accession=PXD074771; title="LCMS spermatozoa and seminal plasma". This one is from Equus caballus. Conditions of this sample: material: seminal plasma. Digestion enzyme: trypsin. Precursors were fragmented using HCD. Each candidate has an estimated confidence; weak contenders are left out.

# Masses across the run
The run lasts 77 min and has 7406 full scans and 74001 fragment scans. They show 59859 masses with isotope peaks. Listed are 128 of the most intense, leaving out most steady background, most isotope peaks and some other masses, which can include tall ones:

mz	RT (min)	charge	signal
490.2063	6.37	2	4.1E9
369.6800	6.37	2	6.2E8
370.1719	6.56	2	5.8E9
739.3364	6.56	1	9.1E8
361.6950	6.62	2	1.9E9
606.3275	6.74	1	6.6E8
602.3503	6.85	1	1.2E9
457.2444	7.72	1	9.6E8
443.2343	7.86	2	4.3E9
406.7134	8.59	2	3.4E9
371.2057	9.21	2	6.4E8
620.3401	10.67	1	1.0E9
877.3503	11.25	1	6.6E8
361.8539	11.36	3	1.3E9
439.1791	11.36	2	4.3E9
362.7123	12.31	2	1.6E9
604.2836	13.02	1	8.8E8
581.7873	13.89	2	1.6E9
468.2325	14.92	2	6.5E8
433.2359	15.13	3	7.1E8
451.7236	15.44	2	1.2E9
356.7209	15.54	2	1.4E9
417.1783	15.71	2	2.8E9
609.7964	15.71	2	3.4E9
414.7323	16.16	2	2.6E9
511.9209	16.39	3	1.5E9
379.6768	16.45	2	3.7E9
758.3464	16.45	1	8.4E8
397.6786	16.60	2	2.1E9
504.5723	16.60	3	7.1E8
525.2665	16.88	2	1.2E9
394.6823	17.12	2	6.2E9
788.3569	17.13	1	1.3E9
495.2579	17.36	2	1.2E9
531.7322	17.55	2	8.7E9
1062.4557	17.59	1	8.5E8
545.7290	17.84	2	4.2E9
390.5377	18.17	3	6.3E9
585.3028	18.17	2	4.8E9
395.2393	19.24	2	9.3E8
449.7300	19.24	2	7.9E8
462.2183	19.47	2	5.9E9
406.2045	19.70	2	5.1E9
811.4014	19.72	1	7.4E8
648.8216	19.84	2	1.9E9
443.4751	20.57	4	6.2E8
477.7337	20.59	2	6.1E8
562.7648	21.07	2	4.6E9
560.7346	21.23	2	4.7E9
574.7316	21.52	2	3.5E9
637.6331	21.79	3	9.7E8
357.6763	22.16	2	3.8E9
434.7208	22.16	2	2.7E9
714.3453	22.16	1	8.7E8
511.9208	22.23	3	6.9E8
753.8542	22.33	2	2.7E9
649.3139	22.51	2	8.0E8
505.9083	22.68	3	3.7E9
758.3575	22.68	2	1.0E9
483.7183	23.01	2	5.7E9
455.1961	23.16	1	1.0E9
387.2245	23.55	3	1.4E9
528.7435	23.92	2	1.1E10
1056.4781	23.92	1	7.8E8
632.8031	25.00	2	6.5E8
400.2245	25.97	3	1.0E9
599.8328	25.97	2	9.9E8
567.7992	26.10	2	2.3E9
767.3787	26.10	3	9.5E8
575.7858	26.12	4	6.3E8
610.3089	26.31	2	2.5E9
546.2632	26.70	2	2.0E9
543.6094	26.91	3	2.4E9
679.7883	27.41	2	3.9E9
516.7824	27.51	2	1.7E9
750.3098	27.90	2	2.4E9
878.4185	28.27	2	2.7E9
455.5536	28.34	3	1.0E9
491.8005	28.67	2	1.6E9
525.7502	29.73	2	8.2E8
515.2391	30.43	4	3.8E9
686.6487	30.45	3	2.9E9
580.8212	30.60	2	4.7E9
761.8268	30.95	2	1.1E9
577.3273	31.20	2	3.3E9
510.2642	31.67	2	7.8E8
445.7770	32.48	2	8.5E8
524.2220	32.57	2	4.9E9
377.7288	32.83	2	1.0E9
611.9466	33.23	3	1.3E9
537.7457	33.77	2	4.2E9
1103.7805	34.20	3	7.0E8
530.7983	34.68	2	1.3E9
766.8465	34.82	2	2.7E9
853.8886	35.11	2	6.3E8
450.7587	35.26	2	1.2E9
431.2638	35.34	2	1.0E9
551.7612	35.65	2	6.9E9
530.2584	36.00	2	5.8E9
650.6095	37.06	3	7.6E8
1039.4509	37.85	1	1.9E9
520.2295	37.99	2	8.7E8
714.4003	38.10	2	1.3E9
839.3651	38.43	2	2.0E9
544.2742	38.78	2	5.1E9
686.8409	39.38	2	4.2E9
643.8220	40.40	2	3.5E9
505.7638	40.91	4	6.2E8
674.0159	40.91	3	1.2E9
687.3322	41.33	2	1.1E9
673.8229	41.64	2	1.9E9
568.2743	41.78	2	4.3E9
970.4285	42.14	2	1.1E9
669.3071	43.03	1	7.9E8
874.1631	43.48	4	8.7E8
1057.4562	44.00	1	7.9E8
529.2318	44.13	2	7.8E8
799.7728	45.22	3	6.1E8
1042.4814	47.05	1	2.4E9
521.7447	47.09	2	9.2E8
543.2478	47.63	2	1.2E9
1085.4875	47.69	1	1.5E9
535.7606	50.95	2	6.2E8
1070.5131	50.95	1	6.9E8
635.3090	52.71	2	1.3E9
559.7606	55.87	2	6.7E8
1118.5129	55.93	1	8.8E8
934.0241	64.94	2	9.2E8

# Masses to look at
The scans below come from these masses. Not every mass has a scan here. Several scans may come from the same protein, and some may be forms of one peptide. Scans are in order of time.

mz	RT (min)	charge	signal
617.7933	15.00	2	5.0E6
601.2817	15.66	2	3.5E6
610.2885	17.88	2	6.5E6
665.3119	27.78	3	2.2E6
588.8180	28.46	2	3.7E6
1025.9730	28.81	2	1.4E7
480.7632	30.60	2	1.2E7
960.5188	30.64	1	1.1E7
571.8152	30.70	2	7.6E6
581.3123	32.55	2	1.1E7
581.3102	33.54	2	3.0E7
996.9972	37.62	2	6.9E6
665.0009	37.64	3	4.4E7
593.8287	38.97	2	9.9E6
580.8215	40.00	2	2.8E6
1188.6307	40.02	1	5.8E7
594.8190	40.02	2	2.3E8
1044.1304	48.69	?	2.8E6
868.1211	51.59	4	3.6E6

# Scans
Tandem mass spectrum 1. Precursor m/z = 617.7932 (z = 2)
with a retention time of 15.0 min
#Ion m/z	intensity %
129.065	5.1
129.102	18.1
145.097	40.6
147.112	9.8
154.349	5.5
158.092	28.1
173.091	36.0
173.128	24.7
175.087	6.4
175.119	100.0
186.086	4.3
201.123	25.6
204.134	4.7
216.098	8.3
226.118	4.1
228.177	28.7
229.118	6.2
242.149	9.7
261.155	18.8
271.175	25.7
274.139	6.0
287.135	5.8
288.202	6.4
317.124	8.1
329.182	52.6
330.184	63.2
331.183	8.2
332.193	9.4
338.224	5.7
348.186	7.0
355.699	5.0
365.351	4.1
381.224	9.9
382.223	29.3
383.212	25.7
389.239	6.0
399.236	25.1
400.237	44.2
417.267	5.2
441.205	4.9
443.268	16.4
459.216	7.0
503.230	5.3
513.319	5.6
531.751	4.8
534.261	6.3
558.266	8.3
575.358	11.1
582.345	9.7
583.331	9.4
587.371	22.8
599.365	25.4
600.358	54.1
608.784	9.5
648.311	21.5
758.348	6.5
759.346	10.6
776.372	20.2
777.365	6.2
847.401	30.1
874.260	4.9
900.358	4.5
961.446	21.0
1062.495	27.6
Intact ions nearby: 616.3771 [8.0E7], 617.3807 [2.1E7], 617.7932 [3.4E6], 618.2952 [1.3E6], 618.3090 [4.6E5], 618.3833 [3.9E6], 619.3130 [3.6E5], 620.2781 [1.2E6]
Assignments: y1 = 147.112; y2 = 261.155; y3 = 332.193; y4 = 534.261; y5 = 648.311; y6 = 776.372; y7 = 847.401; y8 = 961.446; y9 = 1062.495; y9^2 = 531.751; b2 = 173.091; b3 = 274.139; b5 = 459.216; y1-H2O = 129.102; y6-NH3 = 759.346; y10-H2O^2 = 558.266; b5-H2O = 441.205; a2 = 145.097; precursor-H2O^2 = 608.784; ATN internal = 287.135
Likeliest peptide: TATNAQNW(+15.99)ANK
Estimated confidence: moderate
Alternative assignments: none found
From: Cysteine-rich secretory protein 3 (CRISP3, O19010), if the peptide is right

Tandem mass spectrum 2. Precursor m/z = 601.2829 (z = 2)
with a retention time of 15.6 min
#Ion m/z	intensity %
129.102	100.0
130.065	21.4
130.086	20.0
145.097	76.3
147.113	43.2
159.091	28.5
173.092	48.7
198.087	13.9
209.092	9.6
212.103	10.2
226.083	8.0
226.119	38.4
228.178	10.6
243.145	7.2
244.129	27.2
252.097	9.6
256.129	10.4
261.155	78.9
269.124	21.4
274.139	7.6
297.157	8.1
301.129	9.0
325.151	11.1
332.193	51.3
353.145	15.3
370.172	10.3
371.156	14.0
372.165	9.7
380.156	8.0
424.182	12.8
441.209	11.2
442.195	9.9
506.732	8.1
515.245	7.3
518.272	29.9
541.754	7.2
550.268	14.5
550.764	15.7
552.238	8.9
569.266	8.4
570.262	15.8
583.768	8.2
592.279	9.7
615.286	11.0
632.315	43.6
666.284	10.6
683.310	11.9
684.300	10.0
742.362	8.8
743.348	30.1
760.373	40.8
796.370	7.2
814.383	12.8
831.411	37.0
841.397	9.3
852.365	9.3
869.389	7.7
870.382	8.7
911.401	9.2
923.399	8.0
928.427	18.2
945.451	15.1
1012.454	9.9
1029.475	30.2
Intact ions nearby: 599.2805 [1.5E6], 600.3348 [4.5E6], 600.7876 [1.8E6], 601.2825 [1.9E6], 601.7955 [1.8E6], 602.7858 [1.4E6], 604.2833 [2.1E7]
Assignments: y1 = 147.113; y2 = 261.155; y3 = 332.193; y4 = 518.272; y5 = 632.315; y6 = 760.373; y7 = 831.411; y8 = 928.427; y9 = 1029.475; y9^2 = 515.245; y10^2 = 550.764; b2 = 173.092; b3 = 274.139; b4 = 371.156; b5 = 442.195; b7 = 684.300; b8 = 870.382; y1-H2O = 129.102; y1-NH3 = 130.086; y2-H2O = 243.145; y2-NH3 = 244.129; y5-NH3 = 615.286; y6-NH3 = 743.348; y7-NH3 = 814.383; y8-NH3 = 911.401; y9-NH3 = 1012.454; y9-NH3^2 = 506.732; y10-H2O^2 = 541.754; b3-H2O = 256.129; b4-H2O = 353.145; b5-H2O = 424.182; b6-H2O = 552.238; b7-H2O = 666.284; b8-H2O = 852.365; b9-H2O = 923.399; a2 = 145.097; precursor-H2O^2 = 592.279; NW internal = 301.129; NWA internal = 372.165; imm(W) = 159.091
Likeliest peptide: TATN(-17.03)AQNWANK
Estimated confidence: moderate
Alternative assignments: none found
From: Cysteine-rich secretory protein 3 (CRISP3, O19010), if the peptide is right

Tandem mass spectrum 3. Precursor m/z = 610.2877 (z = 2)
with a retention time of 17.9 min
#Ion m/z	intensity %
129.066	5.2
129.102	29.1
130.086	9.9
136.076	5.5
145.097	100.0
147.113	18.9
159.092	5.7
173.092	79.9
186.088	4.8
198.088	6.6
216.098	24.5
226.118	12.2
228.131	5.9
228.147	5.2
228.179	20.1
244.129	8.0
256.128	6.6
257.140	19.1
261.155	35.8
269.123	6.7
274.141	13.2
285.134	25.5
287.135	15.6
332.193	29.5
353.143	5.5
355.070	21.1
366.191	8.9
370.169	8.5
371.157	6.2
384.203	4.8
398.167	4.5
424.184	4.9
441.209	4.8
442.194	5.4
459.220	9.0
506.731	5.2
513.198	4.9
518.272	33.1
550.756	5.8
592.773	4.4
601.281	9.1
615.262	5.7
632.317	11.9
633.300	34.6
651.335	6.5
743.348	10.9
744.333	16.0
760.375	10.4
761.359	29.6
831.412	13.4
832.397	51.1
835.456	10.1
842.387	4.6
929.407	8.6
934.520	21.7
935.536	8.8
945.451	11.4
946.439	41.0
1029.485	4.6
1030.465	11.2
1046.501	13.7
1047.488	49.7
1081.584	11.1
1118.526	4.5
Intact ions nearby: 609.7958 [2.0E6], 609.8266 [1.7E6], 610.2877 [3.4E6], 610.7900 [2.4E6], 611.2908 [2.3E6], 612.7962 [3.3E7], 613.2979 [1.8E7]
Assignments: y1 = 147.113; y2 = 261.155; y3 = 332.193; y4 = 518.272; y5 = 633.300; y6 = 761.359; y7 = 832.397; y8 = 946.439; y9 = 1047.488; y10 = 1118.526; b2 = 173.092; b3 = 274.141; b5 = 459.220; y1-H2O = 129.102; y1-NH3 = 130.086; y2-NH3 = 244.129; y6-NH3 = 744.333; y8-NH3 = 929.407; y9-H2O = 1029.485; y9-NH3 = 1030.465; y10-H2O^2 = 550.756; b3-H2O = 256.128; b4-H2O = 370.169; b4-NH3 = 371.157; b5-H2O = 441.209; b5-NH3 = 442.194; a2 = 145.097; precursor-H2O^2 = 601.281; NA internal = 186.088; TN-H2O internal = 198.088; TN internal = 216.098; ATN-H2O internal = 269.123; ATN internal = 287.135; imm(W) = 159.092
Likeliest peptide: TATNAQN(+0.98)WANK
Estimated confidence: strong
Alternative assignments: none found
From: Cysteine-rich secretory protein 3 (CRISP3, O19010)

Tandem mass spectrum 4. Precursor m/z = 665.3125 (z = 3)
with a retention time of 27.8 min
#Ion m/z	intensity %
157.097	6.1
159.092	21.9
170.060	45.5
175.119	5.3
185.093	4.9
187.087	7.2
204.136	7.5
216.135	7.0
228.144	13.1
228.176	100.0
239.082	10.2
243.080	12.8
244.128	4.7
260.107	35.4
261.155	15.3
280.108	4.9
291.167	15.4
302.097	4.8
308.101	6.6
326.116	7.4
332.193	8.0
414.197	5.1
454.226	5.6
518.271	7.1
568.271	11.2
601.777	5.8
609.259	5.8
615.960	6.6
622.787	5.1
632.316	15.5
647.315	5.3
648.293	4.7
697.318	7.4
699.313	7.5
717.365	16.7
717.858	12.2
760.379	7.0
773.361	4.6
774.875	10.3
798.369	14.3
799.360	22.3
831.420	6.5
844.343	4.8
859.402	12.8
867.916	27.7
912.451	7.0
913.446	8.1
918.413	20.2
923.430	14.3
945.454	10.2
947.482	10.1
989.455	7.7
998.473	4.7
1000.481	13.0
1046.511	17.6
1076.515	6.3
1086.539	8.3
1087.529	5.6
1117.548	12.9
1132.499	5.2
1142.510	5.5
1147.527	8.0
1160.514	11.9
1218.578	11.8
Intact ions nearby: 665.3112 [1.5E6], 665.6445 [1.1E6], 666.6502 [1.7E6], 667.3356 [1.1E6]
Against scan 3, this peptide measures about 774.35 Da heavier. The peaks in common include that scan's y2, y3 and y4.
Assignments: y2 = 261.155; y3 = 332.193; y4 = 518.271; y5 = 632.316; y6 = 760.379; y7 = 831.420; y8 = 945.454; y9 = 1046.511; y10 = 1117.548; y11 = 1218.578; y13^2 = 717.365; y14^2 = 774.875; y15^2 = 867.916; b2 = 260.107; y2-NH3 = 244.128; y15-NH3^2 = 859.402; y16-NH3^2 = 923.430; b2-NH3 = 243.080; b11-NH3^2 = 609.259; imm(W) = 159.092
Likeliest peptide: MQWDSKTATNAQNWANK
Estimated confidence: very strong
Alternative assignments: none found
From: Cysteine-rich secretory protein 3 (CRISP3, O19010)

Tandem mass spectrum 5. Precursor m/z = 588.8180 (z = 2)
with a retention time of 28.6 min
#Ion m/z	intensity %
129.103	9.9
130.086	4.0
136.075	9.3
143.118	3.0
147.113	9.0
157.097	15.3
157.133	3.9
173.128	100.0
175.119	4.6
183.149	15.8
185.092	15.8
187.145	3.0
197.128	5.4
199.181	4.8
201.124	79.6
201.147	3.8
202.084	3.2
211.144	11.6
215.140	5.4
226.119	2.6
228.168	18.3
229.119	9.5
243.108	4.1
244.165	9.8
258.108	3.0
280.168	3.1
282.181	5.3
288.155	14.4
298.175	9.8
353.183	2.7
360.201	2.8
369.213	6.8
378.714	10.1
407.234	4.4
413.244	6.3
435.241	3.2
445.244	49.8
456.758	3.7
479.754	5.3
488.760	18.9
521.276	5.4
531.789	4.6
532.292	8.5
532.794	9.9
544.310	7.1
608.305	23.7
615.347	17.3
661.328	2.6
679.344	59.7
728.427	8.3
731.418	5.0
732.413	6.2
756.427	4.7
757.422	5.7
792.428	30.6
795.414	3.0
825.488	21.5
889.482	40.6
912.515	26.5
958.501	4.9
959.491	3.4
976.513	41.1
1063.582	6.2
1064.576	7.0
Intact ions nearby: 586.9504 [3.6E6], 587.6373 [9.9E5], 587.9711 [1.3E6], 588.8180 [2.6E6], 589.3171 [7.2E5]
Assignments: y1 = 147.113; y3 = 407.234; y4 = 521.276; y5 = 608.305; y6 = 679.344; y7 = 792.428; y8 = 889.482; y8^2 = 445.244; y9 = 976.513; y9^2 = 488.760; b2 = 201.124; b3 = 288.155; y1-H2O = 129.103; y1-NH3 = 130.086; y5-CH4SO = 544.310; y6-CH4SO = 615.347; y6-H2O = 661.328; y7-CH4SO = 728.427; y8-CH4SO = 825.488; y8-CH4SO^2 = 413.244; y9-CH4SO = 912.515; y9-H2O = 958.501; y9-NH3 = 959.491; y9-CH4SO^2 = 456.758; y9-H2O^2 = 479.754; a2 = 173.128; SP-CO internal = 157.097; PL-CO internal = 183.149; SP internal = 185.092; SN internal = 202.084; PL internal = 211.144; SPL-H2O internal = 280.168; PLA internal = 282.181; SPL internal = 298.175; SPLA internal = 369.213
Likeliest peptide: TVSPLASNM(+15.99)LK
Estimated confidence: very strong
Alternative assignments: none found
From: Cysteine-rich secretory protein 3 (CRISP3, O19010)

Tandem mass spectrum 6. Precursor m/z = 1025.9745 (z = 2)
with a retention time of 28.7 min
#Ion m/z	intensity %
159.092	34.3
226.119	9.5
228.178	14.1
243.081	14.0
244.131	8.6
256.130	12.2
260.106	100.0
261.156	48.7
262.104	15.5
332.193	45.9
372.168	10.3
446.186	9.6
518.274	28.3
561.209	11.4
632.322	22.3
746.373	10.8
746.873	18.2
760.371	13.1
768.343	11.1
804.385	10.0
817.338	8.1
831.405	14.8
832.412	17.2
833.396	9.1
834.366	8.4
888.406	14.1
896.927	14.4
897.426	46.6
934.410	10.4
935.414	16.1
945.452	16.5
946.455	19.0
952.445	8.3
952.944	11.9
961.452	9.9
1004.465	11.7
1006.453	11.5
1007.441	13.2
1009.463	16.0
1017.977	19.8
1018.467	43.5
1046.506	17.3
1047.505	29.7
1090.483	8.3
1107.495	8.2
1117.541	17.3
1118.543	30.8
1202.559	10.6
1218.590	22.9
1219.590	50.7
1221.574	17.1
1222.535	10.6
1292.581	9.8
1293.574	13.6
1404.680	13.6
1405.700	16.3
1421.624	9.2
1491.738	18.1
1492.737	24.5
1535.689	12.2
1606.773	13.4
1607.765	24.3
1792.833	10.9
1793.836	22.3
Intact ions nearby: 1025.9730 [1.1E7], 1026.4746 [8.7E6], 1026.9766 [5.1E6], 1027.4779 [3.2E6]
Against scan 4, this peptide measures about 57.02 Da heavier. Recurring here: that scan's y4, y5, y6, y7, y8, y9, y10 and y11.
Assignments: y2 = 261.156; y3 = 332.193; y4 = 518.274; y5 = 632.322; y6 = 760.371; y7 = 831.405; y8 = 945.452; y9 = 1046.506; y10 = 1117.541; y11 = 1218.590; b2 = 260.106; b3 = 446.186; b4 = 561.209; b7 = 934.410; y2-NH3 = 244.131; b2-NH3 = 243.081; NWA internal = 372.168; imm(W) = 159.092; y8+i = 946.455
Likeliest peptide: MQWDSK(+57.02)TATNAQNWANK
Estimated confidence: moderate
Alternative assignments: none found
From: Cysteine-rich secretory protein 3 (CRISP3, O19010), if the peptide is right

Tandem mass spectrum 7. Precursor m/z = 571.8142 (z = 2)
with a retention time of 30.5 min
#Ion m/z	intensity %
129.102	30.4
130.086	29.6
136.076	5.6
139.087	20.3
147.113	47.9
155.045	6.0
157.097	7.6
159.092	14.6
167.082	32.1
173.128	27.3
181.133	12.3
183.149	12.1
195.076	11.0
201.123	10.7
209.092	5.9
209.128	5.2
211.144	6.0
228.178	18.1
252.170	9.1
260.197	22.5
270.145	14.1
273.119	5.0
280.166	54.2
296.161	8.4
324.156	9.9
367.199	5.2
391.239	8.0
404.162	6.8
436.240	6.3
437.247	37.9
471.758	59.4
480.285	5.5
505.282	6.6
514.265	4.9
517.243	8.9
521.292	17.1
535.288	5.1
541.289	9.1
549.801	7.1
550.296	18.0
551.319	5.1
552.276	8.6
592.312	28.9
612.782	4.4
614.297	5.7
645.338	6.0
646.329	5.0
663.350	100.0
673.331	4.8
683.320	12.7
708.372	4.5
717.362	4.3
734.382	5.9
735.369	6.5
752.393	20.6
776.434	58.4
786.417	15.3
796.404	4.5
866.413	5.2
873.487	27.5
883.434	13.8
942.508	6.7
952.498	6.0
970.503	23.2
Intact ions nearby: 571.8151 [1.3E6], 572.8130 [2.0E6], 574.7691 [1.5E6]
Relative to scan 5, this peptide measures about 34.01 Da lighter. Shared peaks include scan 5's b2 and y1. Moved by the same mass, divided by the ion's charge: scan 5's y9 to 942.508, y9^2 to 471.758.
Assignments: y1 = 147.113; y2 = 260.197; y3 = 391.239; y4 = 505.282; y5 = 592.312; y6 = 663.350; y7 = 776.434; y8 = 873.487; y8^2 = 437.247; y9 = 942.508; y9^2 = 471.758; y10^2 = 521.292; b2 = 201.123; b3 = 270.145; b4 = 367.199; b5 = 480.285; b6 = 551.319; b8 = 752.393; b9 = 883.434; y1-H2O = 129.102; y1-NH3 = 130.086; y6-H2O = 645.338; y6-NH3 = 646.329; b8-H2O = 734.382; b8-NH3 = 735.369; b9-NH3 = 866.413; a2 = 173.128; S(-18.01)P-CO internal = 139.087; S(-18.01)P internal = 167.082; PL-CO internal = 183.149; PL internal = 211.144; ASN internal = 273.119; S(-18.01)PL internal = 280.166; ASNM internal = 404.162; PLASNM internal = 614.297
Likeliest peptide: TVS(-18.01)PLASNMLK
Estimated confidence: strong
Alternative assignments: none found
From: Cysteine-rich secretory protein 3 (CRISP3, O19010)

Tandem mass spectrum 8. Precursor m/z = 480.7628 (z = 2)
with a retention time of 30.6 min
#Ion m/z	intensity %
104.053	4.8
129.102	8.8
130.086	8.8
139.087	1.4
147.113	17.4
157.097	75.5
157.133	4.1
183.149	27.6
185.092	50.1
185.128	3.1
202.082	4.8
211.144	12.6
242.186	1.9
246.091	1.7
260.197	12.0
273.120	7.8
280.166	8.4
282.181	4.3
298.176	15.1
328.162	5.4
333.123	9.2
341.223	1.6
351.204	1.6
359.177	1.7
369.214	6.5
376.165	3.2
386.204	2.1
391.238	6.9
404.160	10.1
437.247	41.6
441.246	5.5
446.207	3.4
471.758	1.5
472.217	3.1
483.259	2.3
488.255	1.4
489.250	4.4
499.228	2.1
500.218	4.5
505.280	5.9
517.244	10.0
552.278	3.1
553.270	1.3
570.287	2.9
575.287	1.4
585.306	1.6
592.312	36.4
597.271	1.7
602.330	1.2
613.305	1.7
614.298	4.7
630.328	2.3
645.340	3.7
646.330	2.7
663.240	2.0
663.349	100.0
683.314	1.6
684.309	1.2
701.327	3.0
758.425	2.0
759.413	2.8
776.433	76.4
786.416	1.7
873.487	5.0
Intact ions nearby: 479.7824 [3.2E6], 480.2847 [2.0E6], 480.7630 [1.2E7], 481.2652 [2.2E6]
Against scan 7, this peptide measures about 182.10 Da lighter. Recurring here: scan 7's y2, y3, y4, y5, y6, y7, y8 and y8^2. Moved by the same mass: scan 7's b4 to 185.092 (b2 here), b5 to 298.176 (b3 here), b6 to 369.214 (b4 here), b8 to 570.287 (b6 here), b9 to 701.327 (b7 here).
Assignments: y1 = 147.113; y2 = 260.197; y3 = 391.238; y4 = 505.280; y5 = 592.312; y6 = 663.349; y7 = 776.433; y8 = 873.487; y8^2 = 437.247; b2 = 185.092; b3 = 298.176; b4 = 369.214; b6 = 570.287; b7 = 701.327; y1-H2O = 129.102; y1-NH3 = 130.086; y2-H2O = 242.186; y4-NH3 = 488.255; y5-NH3 = 575.287; y6-H2O = 645.340; y7-H2O = 758.425; y7-NH3 = 759.413; b3-H2O = 280.166; b4-H2O = 351.204; b6-H2O = 552.278; b7-H2O = 683.314; a2 = 157.097; precursor-H2O^2 = 471.758; LA-CO internal = 157.133; PL-CO internal = 183.149; LA internal = 185.128; SN internal = 202.082; PL internal = 211.144; NM internal = 246.091; ASN internal = 273.120; PLA internal = 282.181; SNM internal = 333.123; NML internal = 359.177; LASN internal = 386.204; ASNM internal = 404.160; SNML internal = 446.207; PLASN internal = 483.259; PLASNM internal = 614.298; imm(M) = 104.053
Likeliest peptide: SPLASNMLK
Estimated confidence: very strong
Alternative assignments: none found
From: Cysteine-rich secretory protein 3 (CRISP3, O19010)

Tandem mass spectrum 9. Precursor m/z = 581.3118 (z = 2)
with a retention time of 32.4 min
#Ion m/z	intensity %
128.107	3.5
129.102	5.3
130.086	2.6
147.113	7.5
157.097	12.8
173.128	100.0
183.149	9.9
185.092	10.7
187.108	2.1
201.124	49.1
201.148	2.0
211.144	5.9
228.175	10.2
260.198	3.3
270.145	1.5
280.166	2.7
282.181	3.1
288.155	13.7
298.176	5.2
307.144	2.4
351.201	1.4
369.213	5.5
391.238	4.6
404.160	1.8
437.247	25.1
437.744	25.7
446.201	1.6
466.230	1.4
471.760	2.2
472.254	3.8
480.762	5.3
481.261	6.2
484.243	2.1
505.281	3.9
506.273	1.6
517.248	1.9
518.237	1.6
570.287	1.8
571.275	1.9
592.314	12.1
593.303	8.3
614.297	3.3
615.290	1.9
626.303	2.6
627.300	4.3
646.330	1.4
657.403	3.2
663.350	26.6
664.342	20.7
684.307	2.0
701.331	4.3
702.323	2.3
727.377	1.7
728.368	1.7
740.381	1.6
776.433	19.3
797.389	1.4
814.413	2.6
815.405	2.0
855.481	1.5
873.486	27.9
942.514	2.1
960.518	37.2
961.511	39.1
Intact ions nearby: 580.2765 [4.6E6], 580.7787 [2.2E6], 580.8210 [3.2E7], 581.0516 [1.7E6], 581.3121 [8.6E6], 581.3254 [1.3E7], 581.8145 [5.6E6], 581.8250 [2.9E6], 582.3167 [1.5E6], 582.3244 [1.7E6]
Assignments: y1 = 147.113; y2 = 260.198; y3 = 391.238; y4 = 505.281; y5 = 592.314; y6 = 663.350; y7 = 776.433; y8 = 873.486; y8^2 = 437.247; y9 = 960.518; y9^2 = 480.762; b2 = 201.124; b3 = 288.155; y1-H2O = 129.102; y1-NH3 = 130.086; y8-H2O = 855.481; y9-H2O = 942.514; y9-H2O^2 = 471.760; y9-NH3^2 = 472.254; b3-H2O = 270.145; a2 = 173.128; SP-CO internal = 157.097; PL-CO internal = 183.149; SP internal = 185.092; VS internal = 187.108; PL internal = 211.144; SPL-H2O internal = 280.166; PLA internal = 282.181; SPL internal = 298.176; SPLA internal = 369.213; ASNM internal = 404.160; PLASNM internal = 614.297; y9^2+i = 481.261
Likeliest peptide: TVSPLASNMLK with an M+1 precursor
Estimated confidence: moderate
Alternative assignments: TVSPLASN(+0.98)MLK - very weak
Either deamidation, or the instrument picked a heavier isotope.
From: Cysteine-rich secretory protein 3 (CRISP3, O19010)

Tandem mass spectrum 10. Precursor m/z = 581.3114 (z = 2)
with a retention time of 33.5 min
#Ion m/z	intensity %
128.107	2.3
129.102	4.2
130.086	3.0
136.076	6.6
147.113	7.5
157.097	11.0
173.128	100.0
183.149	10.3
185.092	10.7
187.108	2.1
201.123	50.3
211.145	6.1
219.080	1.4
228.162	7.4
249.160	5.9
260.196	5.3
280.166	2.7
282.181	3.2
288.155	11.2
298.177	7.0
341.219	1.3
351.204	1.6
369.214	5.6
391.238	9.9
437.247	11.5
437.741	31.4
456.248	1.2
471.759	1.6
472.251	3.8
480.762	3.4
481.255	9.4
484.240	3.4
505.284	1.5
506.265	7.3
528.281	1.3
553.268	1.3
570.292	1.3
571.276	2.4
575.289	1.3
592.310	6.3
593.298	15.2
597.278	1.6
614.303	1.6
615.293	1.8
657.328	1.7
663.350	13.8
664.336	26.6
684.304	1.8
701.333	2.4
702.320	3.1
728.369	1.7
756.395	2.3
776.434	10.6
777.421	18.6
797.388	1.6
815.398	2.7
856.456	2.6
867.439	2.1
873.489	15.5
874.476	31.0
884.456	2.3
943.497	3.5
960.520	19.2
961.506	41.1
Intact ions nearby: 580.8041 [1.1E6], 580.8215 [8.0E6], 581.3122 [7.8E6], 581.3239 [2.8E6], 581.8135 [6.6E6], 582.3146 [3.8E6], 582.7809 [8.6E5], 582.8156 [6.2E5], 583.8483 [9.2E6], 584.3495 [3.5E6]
Against scan 5, the neutral mass is about 15.01 Da lighter. The peaks in common include that scan's b2, b3 and y1. Moved by the same mass: that scan's y4 to 506.265, y5 to 593.298, y6 to 664.336, y7 to 777.421, y8 to 874.476.
Assignments: y1 = 147.113; y2 = 260.196; y3 = 391.238; y4 = 506.265; y5 = 593.298; y6 = 664.336; y7 = 777.421; y8 = 874.476; y8^2 = 437.741; y9 = 961.506; y9^2 = 481.255; b2 = 201.123; b3 = 288.155; y1-H2O = 129.102; y1-NH3 = 130.086; y5-H2O = 575.289; y8-H2O = 856.456; y9-H2O = 943.497; y9-H2O^2 = 472.251; a2 = 173.128; SP-CO internal = 157.097; PL-CO internal = 183.149; SP internal = 185.092; VS internal = 187.108; PL internal = 211.145; SPL-H2O internal = 280.166; PLA internal = 282.181; SPL internal = 298.177; SPLA internal = 369.214; PLASN(+0.98) internal = 484.240
Likeliest peptide: TVSPLASN(+0.98)MLK
Estimated confidence: very strong
Alternative assignments: none found
From: Cysteine-rich secretory protein 3 (CRISP3, O19010)

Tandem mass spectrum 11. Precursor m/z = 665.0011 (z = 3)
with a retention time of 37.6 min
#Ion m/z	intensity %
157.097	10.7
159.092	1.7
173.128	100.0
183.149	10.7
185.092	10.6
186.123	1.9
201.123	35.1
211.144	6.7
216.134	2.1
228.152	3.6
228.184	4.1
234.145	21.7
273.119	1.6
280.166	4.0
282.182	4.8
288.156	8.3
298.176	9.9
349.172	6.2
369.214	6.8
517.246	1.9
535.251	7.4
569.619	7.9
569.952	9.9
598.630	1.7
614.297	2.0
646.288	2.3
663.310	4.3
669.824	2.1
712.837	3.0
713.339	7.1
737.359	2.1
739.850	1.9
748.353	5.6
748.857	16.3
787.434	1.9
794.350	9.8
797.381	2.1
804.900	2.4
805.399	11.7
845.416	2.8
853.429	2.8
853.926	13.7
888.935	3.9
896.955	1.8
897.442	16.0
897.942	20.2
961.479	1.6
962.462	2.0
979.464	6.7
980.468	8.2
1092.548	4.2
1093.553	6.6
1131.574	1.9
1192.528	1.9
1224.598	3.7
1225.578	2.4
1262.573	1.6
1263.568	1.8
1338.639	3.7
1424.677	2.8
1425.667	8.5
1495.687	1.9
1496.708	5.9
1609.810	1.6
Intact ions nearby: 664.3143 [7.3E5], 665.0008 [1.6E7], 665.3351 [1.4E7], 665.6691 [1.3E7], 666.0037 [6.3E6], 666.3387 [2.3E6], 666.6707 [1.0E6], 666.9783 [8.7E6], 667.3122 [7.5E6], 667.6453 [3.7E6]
Against scan 5, this peptide measures about 816.36 Da heavier. The peaks in common include that scan's b2 and b3. Moved by the same mass, divided by the ion's charge: scan 5's y5 to 1424.677 (y11 here), y8^2 to 853.429 (y14^2 here).
Assignments: y2 = 234.145; y3 = 349.172; y4 = 535.251; y5 = 663.310; y6 = 794.350; y7 = 979.464; y8 = 1092.548; y11 = 1424.677; y11^2 = 712.837; y12^2 = 748.353; y13^2 = 804.900; y14^2 = 853.429; b2 = 201.123; b3 = 288.156; y2-H2O = 216.134; y4-H2O = 517.246; y5-NH3 = 646.288; a2 = 173.128; SP-CO internal = 157.097; PL-CO internal = 183.149; SP internal = 185.092; PL internal = 211.144; ASN internal = 273.119; SPL-H2O internal = 280.166; PLA internal = 282.182; SPL internal = 298.176; SPLA internal = 369.214; PLASNM internal = 614.297; imm(W) = 159.092; y7+i = 980.468
Likeliest peptide: TVSPLASNMLK(+57.02)MQWDSK
Estimated confidence: strong
Alternative assignments: none found
From: Cysteine-rich secretory protein 3 (CRISP3, O19010)

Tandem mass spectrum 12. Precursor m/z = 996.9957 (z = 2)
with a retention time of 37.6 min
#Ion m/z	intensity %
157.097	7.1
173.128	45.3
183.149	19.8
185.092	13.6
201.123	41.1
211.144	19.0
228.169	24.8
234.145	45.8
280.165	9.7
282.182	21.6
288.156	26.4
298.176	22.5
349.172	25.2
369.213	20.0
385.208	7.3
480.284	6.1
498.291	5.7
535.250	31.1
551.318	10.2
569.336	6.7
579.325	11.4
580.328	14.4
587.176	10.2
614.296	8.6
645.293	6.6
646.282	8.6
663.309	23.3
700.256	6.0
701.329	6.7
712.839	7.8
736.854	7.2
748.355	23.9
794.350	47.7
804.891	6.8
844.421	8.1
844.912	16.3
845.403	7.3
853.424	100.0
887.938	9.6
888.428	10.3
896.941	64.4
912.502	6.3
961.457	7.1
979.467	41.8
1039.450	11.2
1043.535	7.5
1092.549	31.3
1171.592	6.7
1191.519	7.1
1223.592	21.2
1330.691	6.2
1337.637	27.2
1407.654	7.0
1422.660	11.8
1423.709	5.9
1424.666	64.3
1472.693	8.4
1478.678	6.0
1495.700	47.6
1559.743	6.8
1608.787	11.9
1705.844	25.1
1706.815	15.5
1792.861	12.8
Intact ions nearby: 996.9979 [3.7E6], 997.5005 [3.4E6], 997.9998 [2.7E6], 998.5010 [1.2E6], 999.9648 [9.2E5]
The same neutral mass as scan 11, in a different charge state and at about the same time. Shared peaks include scan 11's y6, y7, y8, y11, y11^2, y12^2, y13^2 and y14^2.
Assignments: y2 = 234.145; y3 = 349.172; y4 = 535.250; y5 = 663.309; y6 = 794.350; y7 = 979.467; y8 = 1092.549; y9 = 1223.592; y10 = 1337.637; y11 = 1424.666; y11^2 = 712.839; y12 = 1495.700; y12^2 = 748.355; y13 = 1608.787; y13^2 = 804.891; y14 = 1705.844; y14^2 = 853.424; y15 = 1792.861; y15^2 = 896.941; b2 = 201.123; b3 = 288.156; b4 = 385.208; b5 = 498.291; b12 = 1330.691; y5-H2O = 645.293; y5-NH3 = 646.282; y7-H2O = 961.457; y12-NH3 = 1478.678; y14-H2O^2 = 844.421; y14-NH3^2 = 844.912; y15-H2O^2 = 887.938; y15-NH3^2 = 888.428; b5-H2O = 480.284; b6-H2O = 551.318; a2 = 173.128; SP-CO internal = 157.097; PL-CO internal = 183.149; SP internal = 185.092; PL internal = 211.144; SPL-H2O internal = 280.165; PLA internal = 282.182; SPL internal = 298.176; SPLA internal = 369.213; PLASNM internal = 614.296
Likeliest peptide: TVSPLASNMLK(+57.02)MQWDSK
Estimated confidence: strong
Alternative assignments: none found
From: Cysteine-rich secretory protein 3 (CRISP3, O19010)

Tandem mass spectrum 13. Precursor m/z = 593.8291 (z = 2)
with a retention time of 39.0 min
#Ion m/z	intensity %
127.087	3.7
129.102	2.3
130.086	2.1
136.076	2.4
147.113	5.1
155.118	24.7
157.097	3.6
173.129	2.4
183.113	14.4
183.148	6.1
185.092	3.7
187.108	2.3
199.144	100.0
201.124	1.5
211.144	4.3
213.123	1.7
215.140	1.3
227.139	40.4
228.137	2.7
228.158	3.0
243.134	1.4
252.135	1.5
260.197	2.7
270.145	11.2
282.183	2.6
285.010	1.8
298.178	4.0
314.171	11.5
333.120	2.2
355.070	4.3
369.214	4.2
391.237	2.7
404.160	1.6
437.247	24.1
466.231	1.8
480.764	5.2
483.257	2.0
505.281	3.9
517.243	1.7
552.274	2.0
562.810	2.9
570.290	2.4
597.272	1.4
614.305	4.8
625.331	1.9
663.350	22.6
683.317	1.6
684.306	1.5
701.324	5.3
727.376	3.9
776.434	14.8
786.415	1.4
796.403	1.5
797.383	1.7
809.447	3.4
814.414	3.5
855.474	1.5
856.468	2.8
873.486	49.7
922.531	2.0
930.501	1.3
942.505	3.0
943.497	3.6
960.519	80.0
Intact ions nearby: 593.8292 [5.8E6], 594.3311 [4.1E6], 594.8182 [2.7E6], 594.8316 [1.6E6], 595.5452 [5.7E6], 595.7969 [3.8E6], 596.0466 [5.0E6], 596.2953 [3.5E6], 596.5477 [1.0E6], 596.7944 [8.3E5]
Assignments: y1 = 147.113; y2 = 260.197; y3 = 391.237; y4 = 505.281; y6 = 663.350; y7 = 776.434; y8 = 873.486; y8^2 = 437.247; y9 = 960.519; y9^2 = 480.764; b2 = 227.139; b3 = 314.171; y1-H2O = 129.102; y1-NH3 = 130.086; y8-H2O = 855.474; y8-NH3 = 856.468; y9-H2O = 942.505; y9-NH3 = 943.497; a2 = 199.144; SP-CO internal = 157.097; PL-CO internal = 183.148; SP internal = 185.092; VS internal = 187.108; PL internal = 211.144; PLA internal = 282.183; SPL internal = 298.178; SNM internal = 333.120; SPLA internal = 369.214; ASNM internal = 404.160; PLASN internal = 483.257
Likeliest peptide: (+26.02)-TVSPLASNMLK
Estimated confidence: weak
Alternative assignments: none found
From: Cysteine-rich secretory protein 3 (CRISP3, O19010), if the peptide is right

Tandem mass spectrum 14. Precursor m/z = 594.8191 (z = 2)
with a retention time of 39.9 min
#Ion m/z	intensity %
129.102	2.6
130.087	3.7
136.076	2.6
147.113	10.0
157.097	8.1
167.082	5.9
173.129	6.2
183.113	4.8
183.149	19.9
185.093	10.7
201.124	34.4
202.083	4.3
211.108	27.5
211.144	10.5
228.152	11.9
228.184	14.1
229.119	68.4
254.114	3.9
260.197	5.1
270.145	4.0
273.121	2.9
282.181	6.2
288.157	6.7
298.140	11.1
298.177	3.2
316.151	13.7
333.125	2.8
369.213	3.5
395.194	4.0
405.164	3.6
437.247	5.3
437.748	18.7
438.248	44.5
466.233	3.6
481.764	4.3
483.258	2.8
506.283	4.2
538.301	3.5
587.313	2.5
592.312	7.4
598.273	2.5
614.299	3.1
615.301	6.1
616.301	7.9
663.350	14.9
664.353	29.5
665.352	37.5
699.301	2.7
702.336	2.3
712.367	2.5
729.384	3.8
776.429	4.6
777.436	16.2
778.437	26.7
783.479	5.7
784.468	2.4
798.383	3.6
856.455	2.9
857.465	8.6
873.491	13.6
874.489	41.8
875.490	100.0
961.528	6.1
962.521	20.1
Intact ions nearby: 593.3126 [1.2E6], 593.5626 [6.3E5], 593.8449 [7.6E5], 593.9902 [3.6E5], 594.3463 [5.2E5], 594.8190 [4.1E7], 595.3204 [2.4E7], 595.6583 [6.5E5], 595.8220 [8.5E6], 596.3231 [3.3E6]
Relative to scan 7, this peptide measures about 46.01 Da heavier. The peaks in common include that scan's y1, y2, y5, y6, y7, y8 and y8^2. Shifted by that mass: that scan's b3 to 316.151.
Assignments: y1 = 147.113; y2 = 260.197; y5 = 592.312; y6 = 663.350; y7 = 776.429; y8 = 873.491; y8^2 = 437.247; b2 = 229.119; b3 = 316.151; y1-H2O = 129.102; y1-NH3 = 130.087; y8-NH3 = 856.455; b2-H2O = 211.108; b3-H2O = 298.140; b4-H2O = 395.194; a2 = 201.124; a3 = 288.157; ASN internal = 273.121; PLA internal = 282.181; SPL internal = 298.177; SNM internal = 333.125; SPLA internal = 369.213; PLASN internal = 483.258; PLASNM internal = 614.299
Likeliest peptide: (+27.99)-TVSPLASNMLK
Estimated confidence: strong
Alternative assignments: none found
From: Cysteine-rich secretory protein 3 (CRISP3, O19010)

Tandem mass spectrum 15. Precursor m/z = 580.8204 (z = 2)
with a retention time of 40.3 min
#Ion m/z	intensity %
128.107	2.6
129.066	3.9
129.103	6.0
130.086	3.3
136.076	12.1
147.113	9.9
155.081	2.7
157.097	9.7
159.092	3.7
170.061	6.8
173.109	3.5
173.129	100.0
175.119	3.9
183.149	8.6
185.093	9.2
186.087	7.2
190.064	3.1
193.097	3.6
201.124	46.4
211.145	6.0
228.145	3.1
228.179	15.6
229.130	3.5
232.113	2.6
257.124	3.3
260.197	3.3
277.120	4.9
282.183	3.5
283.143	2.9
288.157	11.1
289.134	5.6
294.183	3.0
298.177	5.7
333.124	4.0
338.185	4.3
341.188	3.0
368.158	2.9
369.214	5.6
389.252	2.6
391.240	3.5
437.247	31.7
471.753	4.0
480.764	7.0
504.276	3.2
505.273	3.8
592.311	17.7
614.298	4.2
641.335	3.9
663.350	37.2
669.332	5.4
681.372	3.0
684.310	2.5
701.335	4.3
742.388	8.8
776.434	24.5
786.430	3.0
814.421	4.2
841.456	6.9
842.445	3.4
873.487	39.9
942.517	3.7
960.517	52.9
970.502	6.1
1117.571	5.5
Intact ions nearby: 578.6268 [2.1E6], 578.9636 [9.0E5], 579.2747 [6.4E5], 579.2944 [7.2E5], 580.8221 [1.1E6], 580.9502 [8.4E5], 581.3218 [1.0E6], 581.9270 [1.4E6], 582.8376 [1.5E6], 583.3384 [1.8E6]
Relative to scan 10, this peptide measures about 0.98 Da lighter. The peaks in common include scan 10's b2, b3, y1, y2 and y3. Shifted by that mass, divided by the ion's charge: scan 10's y5 to 592.311, y6 to 663.350, y7 to 776.434, y8 to 873.487, y8^2 to 437.247.
Assignments: y1 = 147.113; y2 = 260.197; y3 = 391.240; y5 = 592.311; y6 = 663.350; y7 = 776.434; y8 = 873.487; y8^2 = 437.247; y9 = 960.517; y9^2 = 480.764; b2 = 201.124; b3 = 288.157; y1-H2O = 129.103; y1-NH3 = 130.086; y9-H2O = 942.517; y9-H2O^2 = 471.753; a2 = 173.129; SP-CO internal = 157.097; PL-CO internal = 183.149; SP internal = 185.093; PL internal = 211.145; PLA internal = 282.183; SPL internal = 298.177; SNM internal = 333.124; SPLA internal = 369.214; PLASNM internal = 614.298
Likeliest peptide: TVSPLASNMLK
Estimated confidence: very strong
Alternative assignments: none found
From: Cysteine-rich secretory protein 3 (CRISP3, O19010)

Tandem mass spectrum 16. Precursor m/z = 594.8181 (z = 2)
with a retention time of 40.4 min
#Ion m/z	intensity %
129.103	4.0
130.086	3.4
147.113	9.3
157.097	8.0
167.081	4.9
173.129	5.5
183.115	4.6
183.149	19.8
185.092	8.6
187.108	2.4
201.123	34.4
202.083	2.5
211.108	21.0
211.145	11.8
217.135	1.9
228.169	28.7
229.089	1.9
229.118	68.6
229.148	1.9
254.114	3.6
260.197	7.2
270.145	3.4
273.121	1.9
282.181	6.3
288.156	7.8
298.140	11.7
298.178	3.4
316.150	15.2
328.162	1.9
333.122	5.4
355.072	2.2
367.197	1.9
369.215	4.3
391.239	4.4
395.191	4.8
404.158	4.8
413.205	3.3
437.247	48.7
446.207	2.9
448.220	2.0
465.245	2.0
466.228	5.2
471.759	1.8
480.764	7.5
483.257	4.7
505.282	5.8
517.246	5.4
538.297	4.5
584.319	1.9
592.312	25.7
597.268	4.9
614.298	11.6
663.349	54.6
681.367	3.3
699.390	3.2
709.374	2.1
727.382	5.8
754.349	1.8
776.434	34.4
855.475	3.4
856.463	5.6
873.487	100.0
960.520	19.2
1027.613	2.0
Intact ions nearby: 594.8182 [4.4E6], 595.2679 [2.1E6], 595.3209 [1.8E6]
Same precursor as scan 14. Shared peaks include scan 14's b3, y1, y2, y5, y6, y7, y8 and y8^2.
Assignments: y1 = 147.113; y2 = 260.197; y3 = 391.239; y4 = 505.282; y5 = 592.312; y6 = 663.349; y7 = 776.434; y8 = 873.487; y8^2 = 437.247; y9 = 960.520; y9^2 = 480.764; b2 = 229.118; b3 = 316.150; b4 = 413.205; y1-H2O = 129.103; y1-NH3 = 130.086; y8-H2O = 855.475; y8-NH3 = 856.463; y9-H2O^2 = 471.759; b2-H2O = 211.108; b3-H2O = 298.140; b4-H2O = 395.191; a2 = 201.123; a3 = 288.156; SP-CO internal = 157.097; SP-H2O internal = 167.081; PL-CO internal = 183.149; SP internal = 185.092; VS internal = 187.108; SN internal = 202.083; PL internal = 211.145; ASN internal = 273.121; PLA internal = 282.181; SPL internal = 298.178; SNM internal = 333.122; SPLA internal = 369.215; ASNM internal = 404.158; SNML internal = 446.207; PLASN internal = 483.257; PLASNM internal = 614.298
Likeliest peptide: (+27.99)-TVSPLASNMLK
Estimated confidence: moderate
Alternative assignments: T(+27.99)VSPLASNMLK - very weak
Same sequence; the site is what is uncertain.
From: Cysteine-rich secretory protein 3 (CRISP3, O19010)

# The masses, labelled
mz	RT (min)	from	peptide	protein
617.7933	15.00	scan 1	TATNAQNW(+15.99)ANK (uncertain)	CRISP3, if the peptide is right
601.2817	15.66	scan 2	TATN(-17.03)AQNWANK (uncertain)	CRISP3, if the peptide is right
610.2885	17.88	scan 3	TATNAQN(+0.98)WANK	CRISP3
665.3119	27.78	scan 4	MQWDSKTATNAQNWANK	CRISP3
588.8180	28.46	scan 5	TVSPLASNM(+15.99)LK	CRISP3
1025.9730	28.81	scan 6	MQWDSK(+57.02)TATNAQNWANK (uncertain)	CRISP3, if the peptide is right
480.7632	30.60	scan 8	SPLASNMLK	CRISP3
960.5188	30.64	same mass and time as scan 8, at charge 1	SPLASNMLK	CRISP3
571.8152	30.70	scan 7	TVS(-18.01)PLASNMLK	CRISP3
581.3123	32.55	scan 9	TVSPLASNMLK with an M+1 precursor (uncertain)	CRISP3
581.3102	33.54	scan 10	TVSPLASN(+0.98)MLK	CRISP3
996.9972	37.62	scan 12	TVSPLASNMLK(+57.02)MQWDSK	CRISP3
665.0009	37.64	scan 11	TVSPLASNMLK(+57.02)MQWDSK	CRISP3
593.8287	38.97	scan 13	(+26.02)-TVSPLASNMLK (only a guess)	CRISP3, if the peptide is right
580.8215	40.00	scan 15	TVSPLASNMLK	CRISP3
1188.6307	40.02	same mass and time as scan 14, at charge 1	(+27.99)-TVSPLASNMLK	CRISP3
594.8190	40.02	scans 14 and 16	(+27.99)-TVSPLASNMLK	CRISP3
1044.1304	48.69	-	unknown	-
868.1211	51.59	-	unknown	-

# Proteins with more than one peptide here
- Scans 3, 4, 5, 7, 8, 9, 10, 11, 12, 14, 15 and 16: 5 peptides of Cysteine-rich secretory protein 3 (CRISP3, O19010). These scans cover residues 51-78 of its 245 residues. Scans 1, 2, 6 and 13 may belong here too.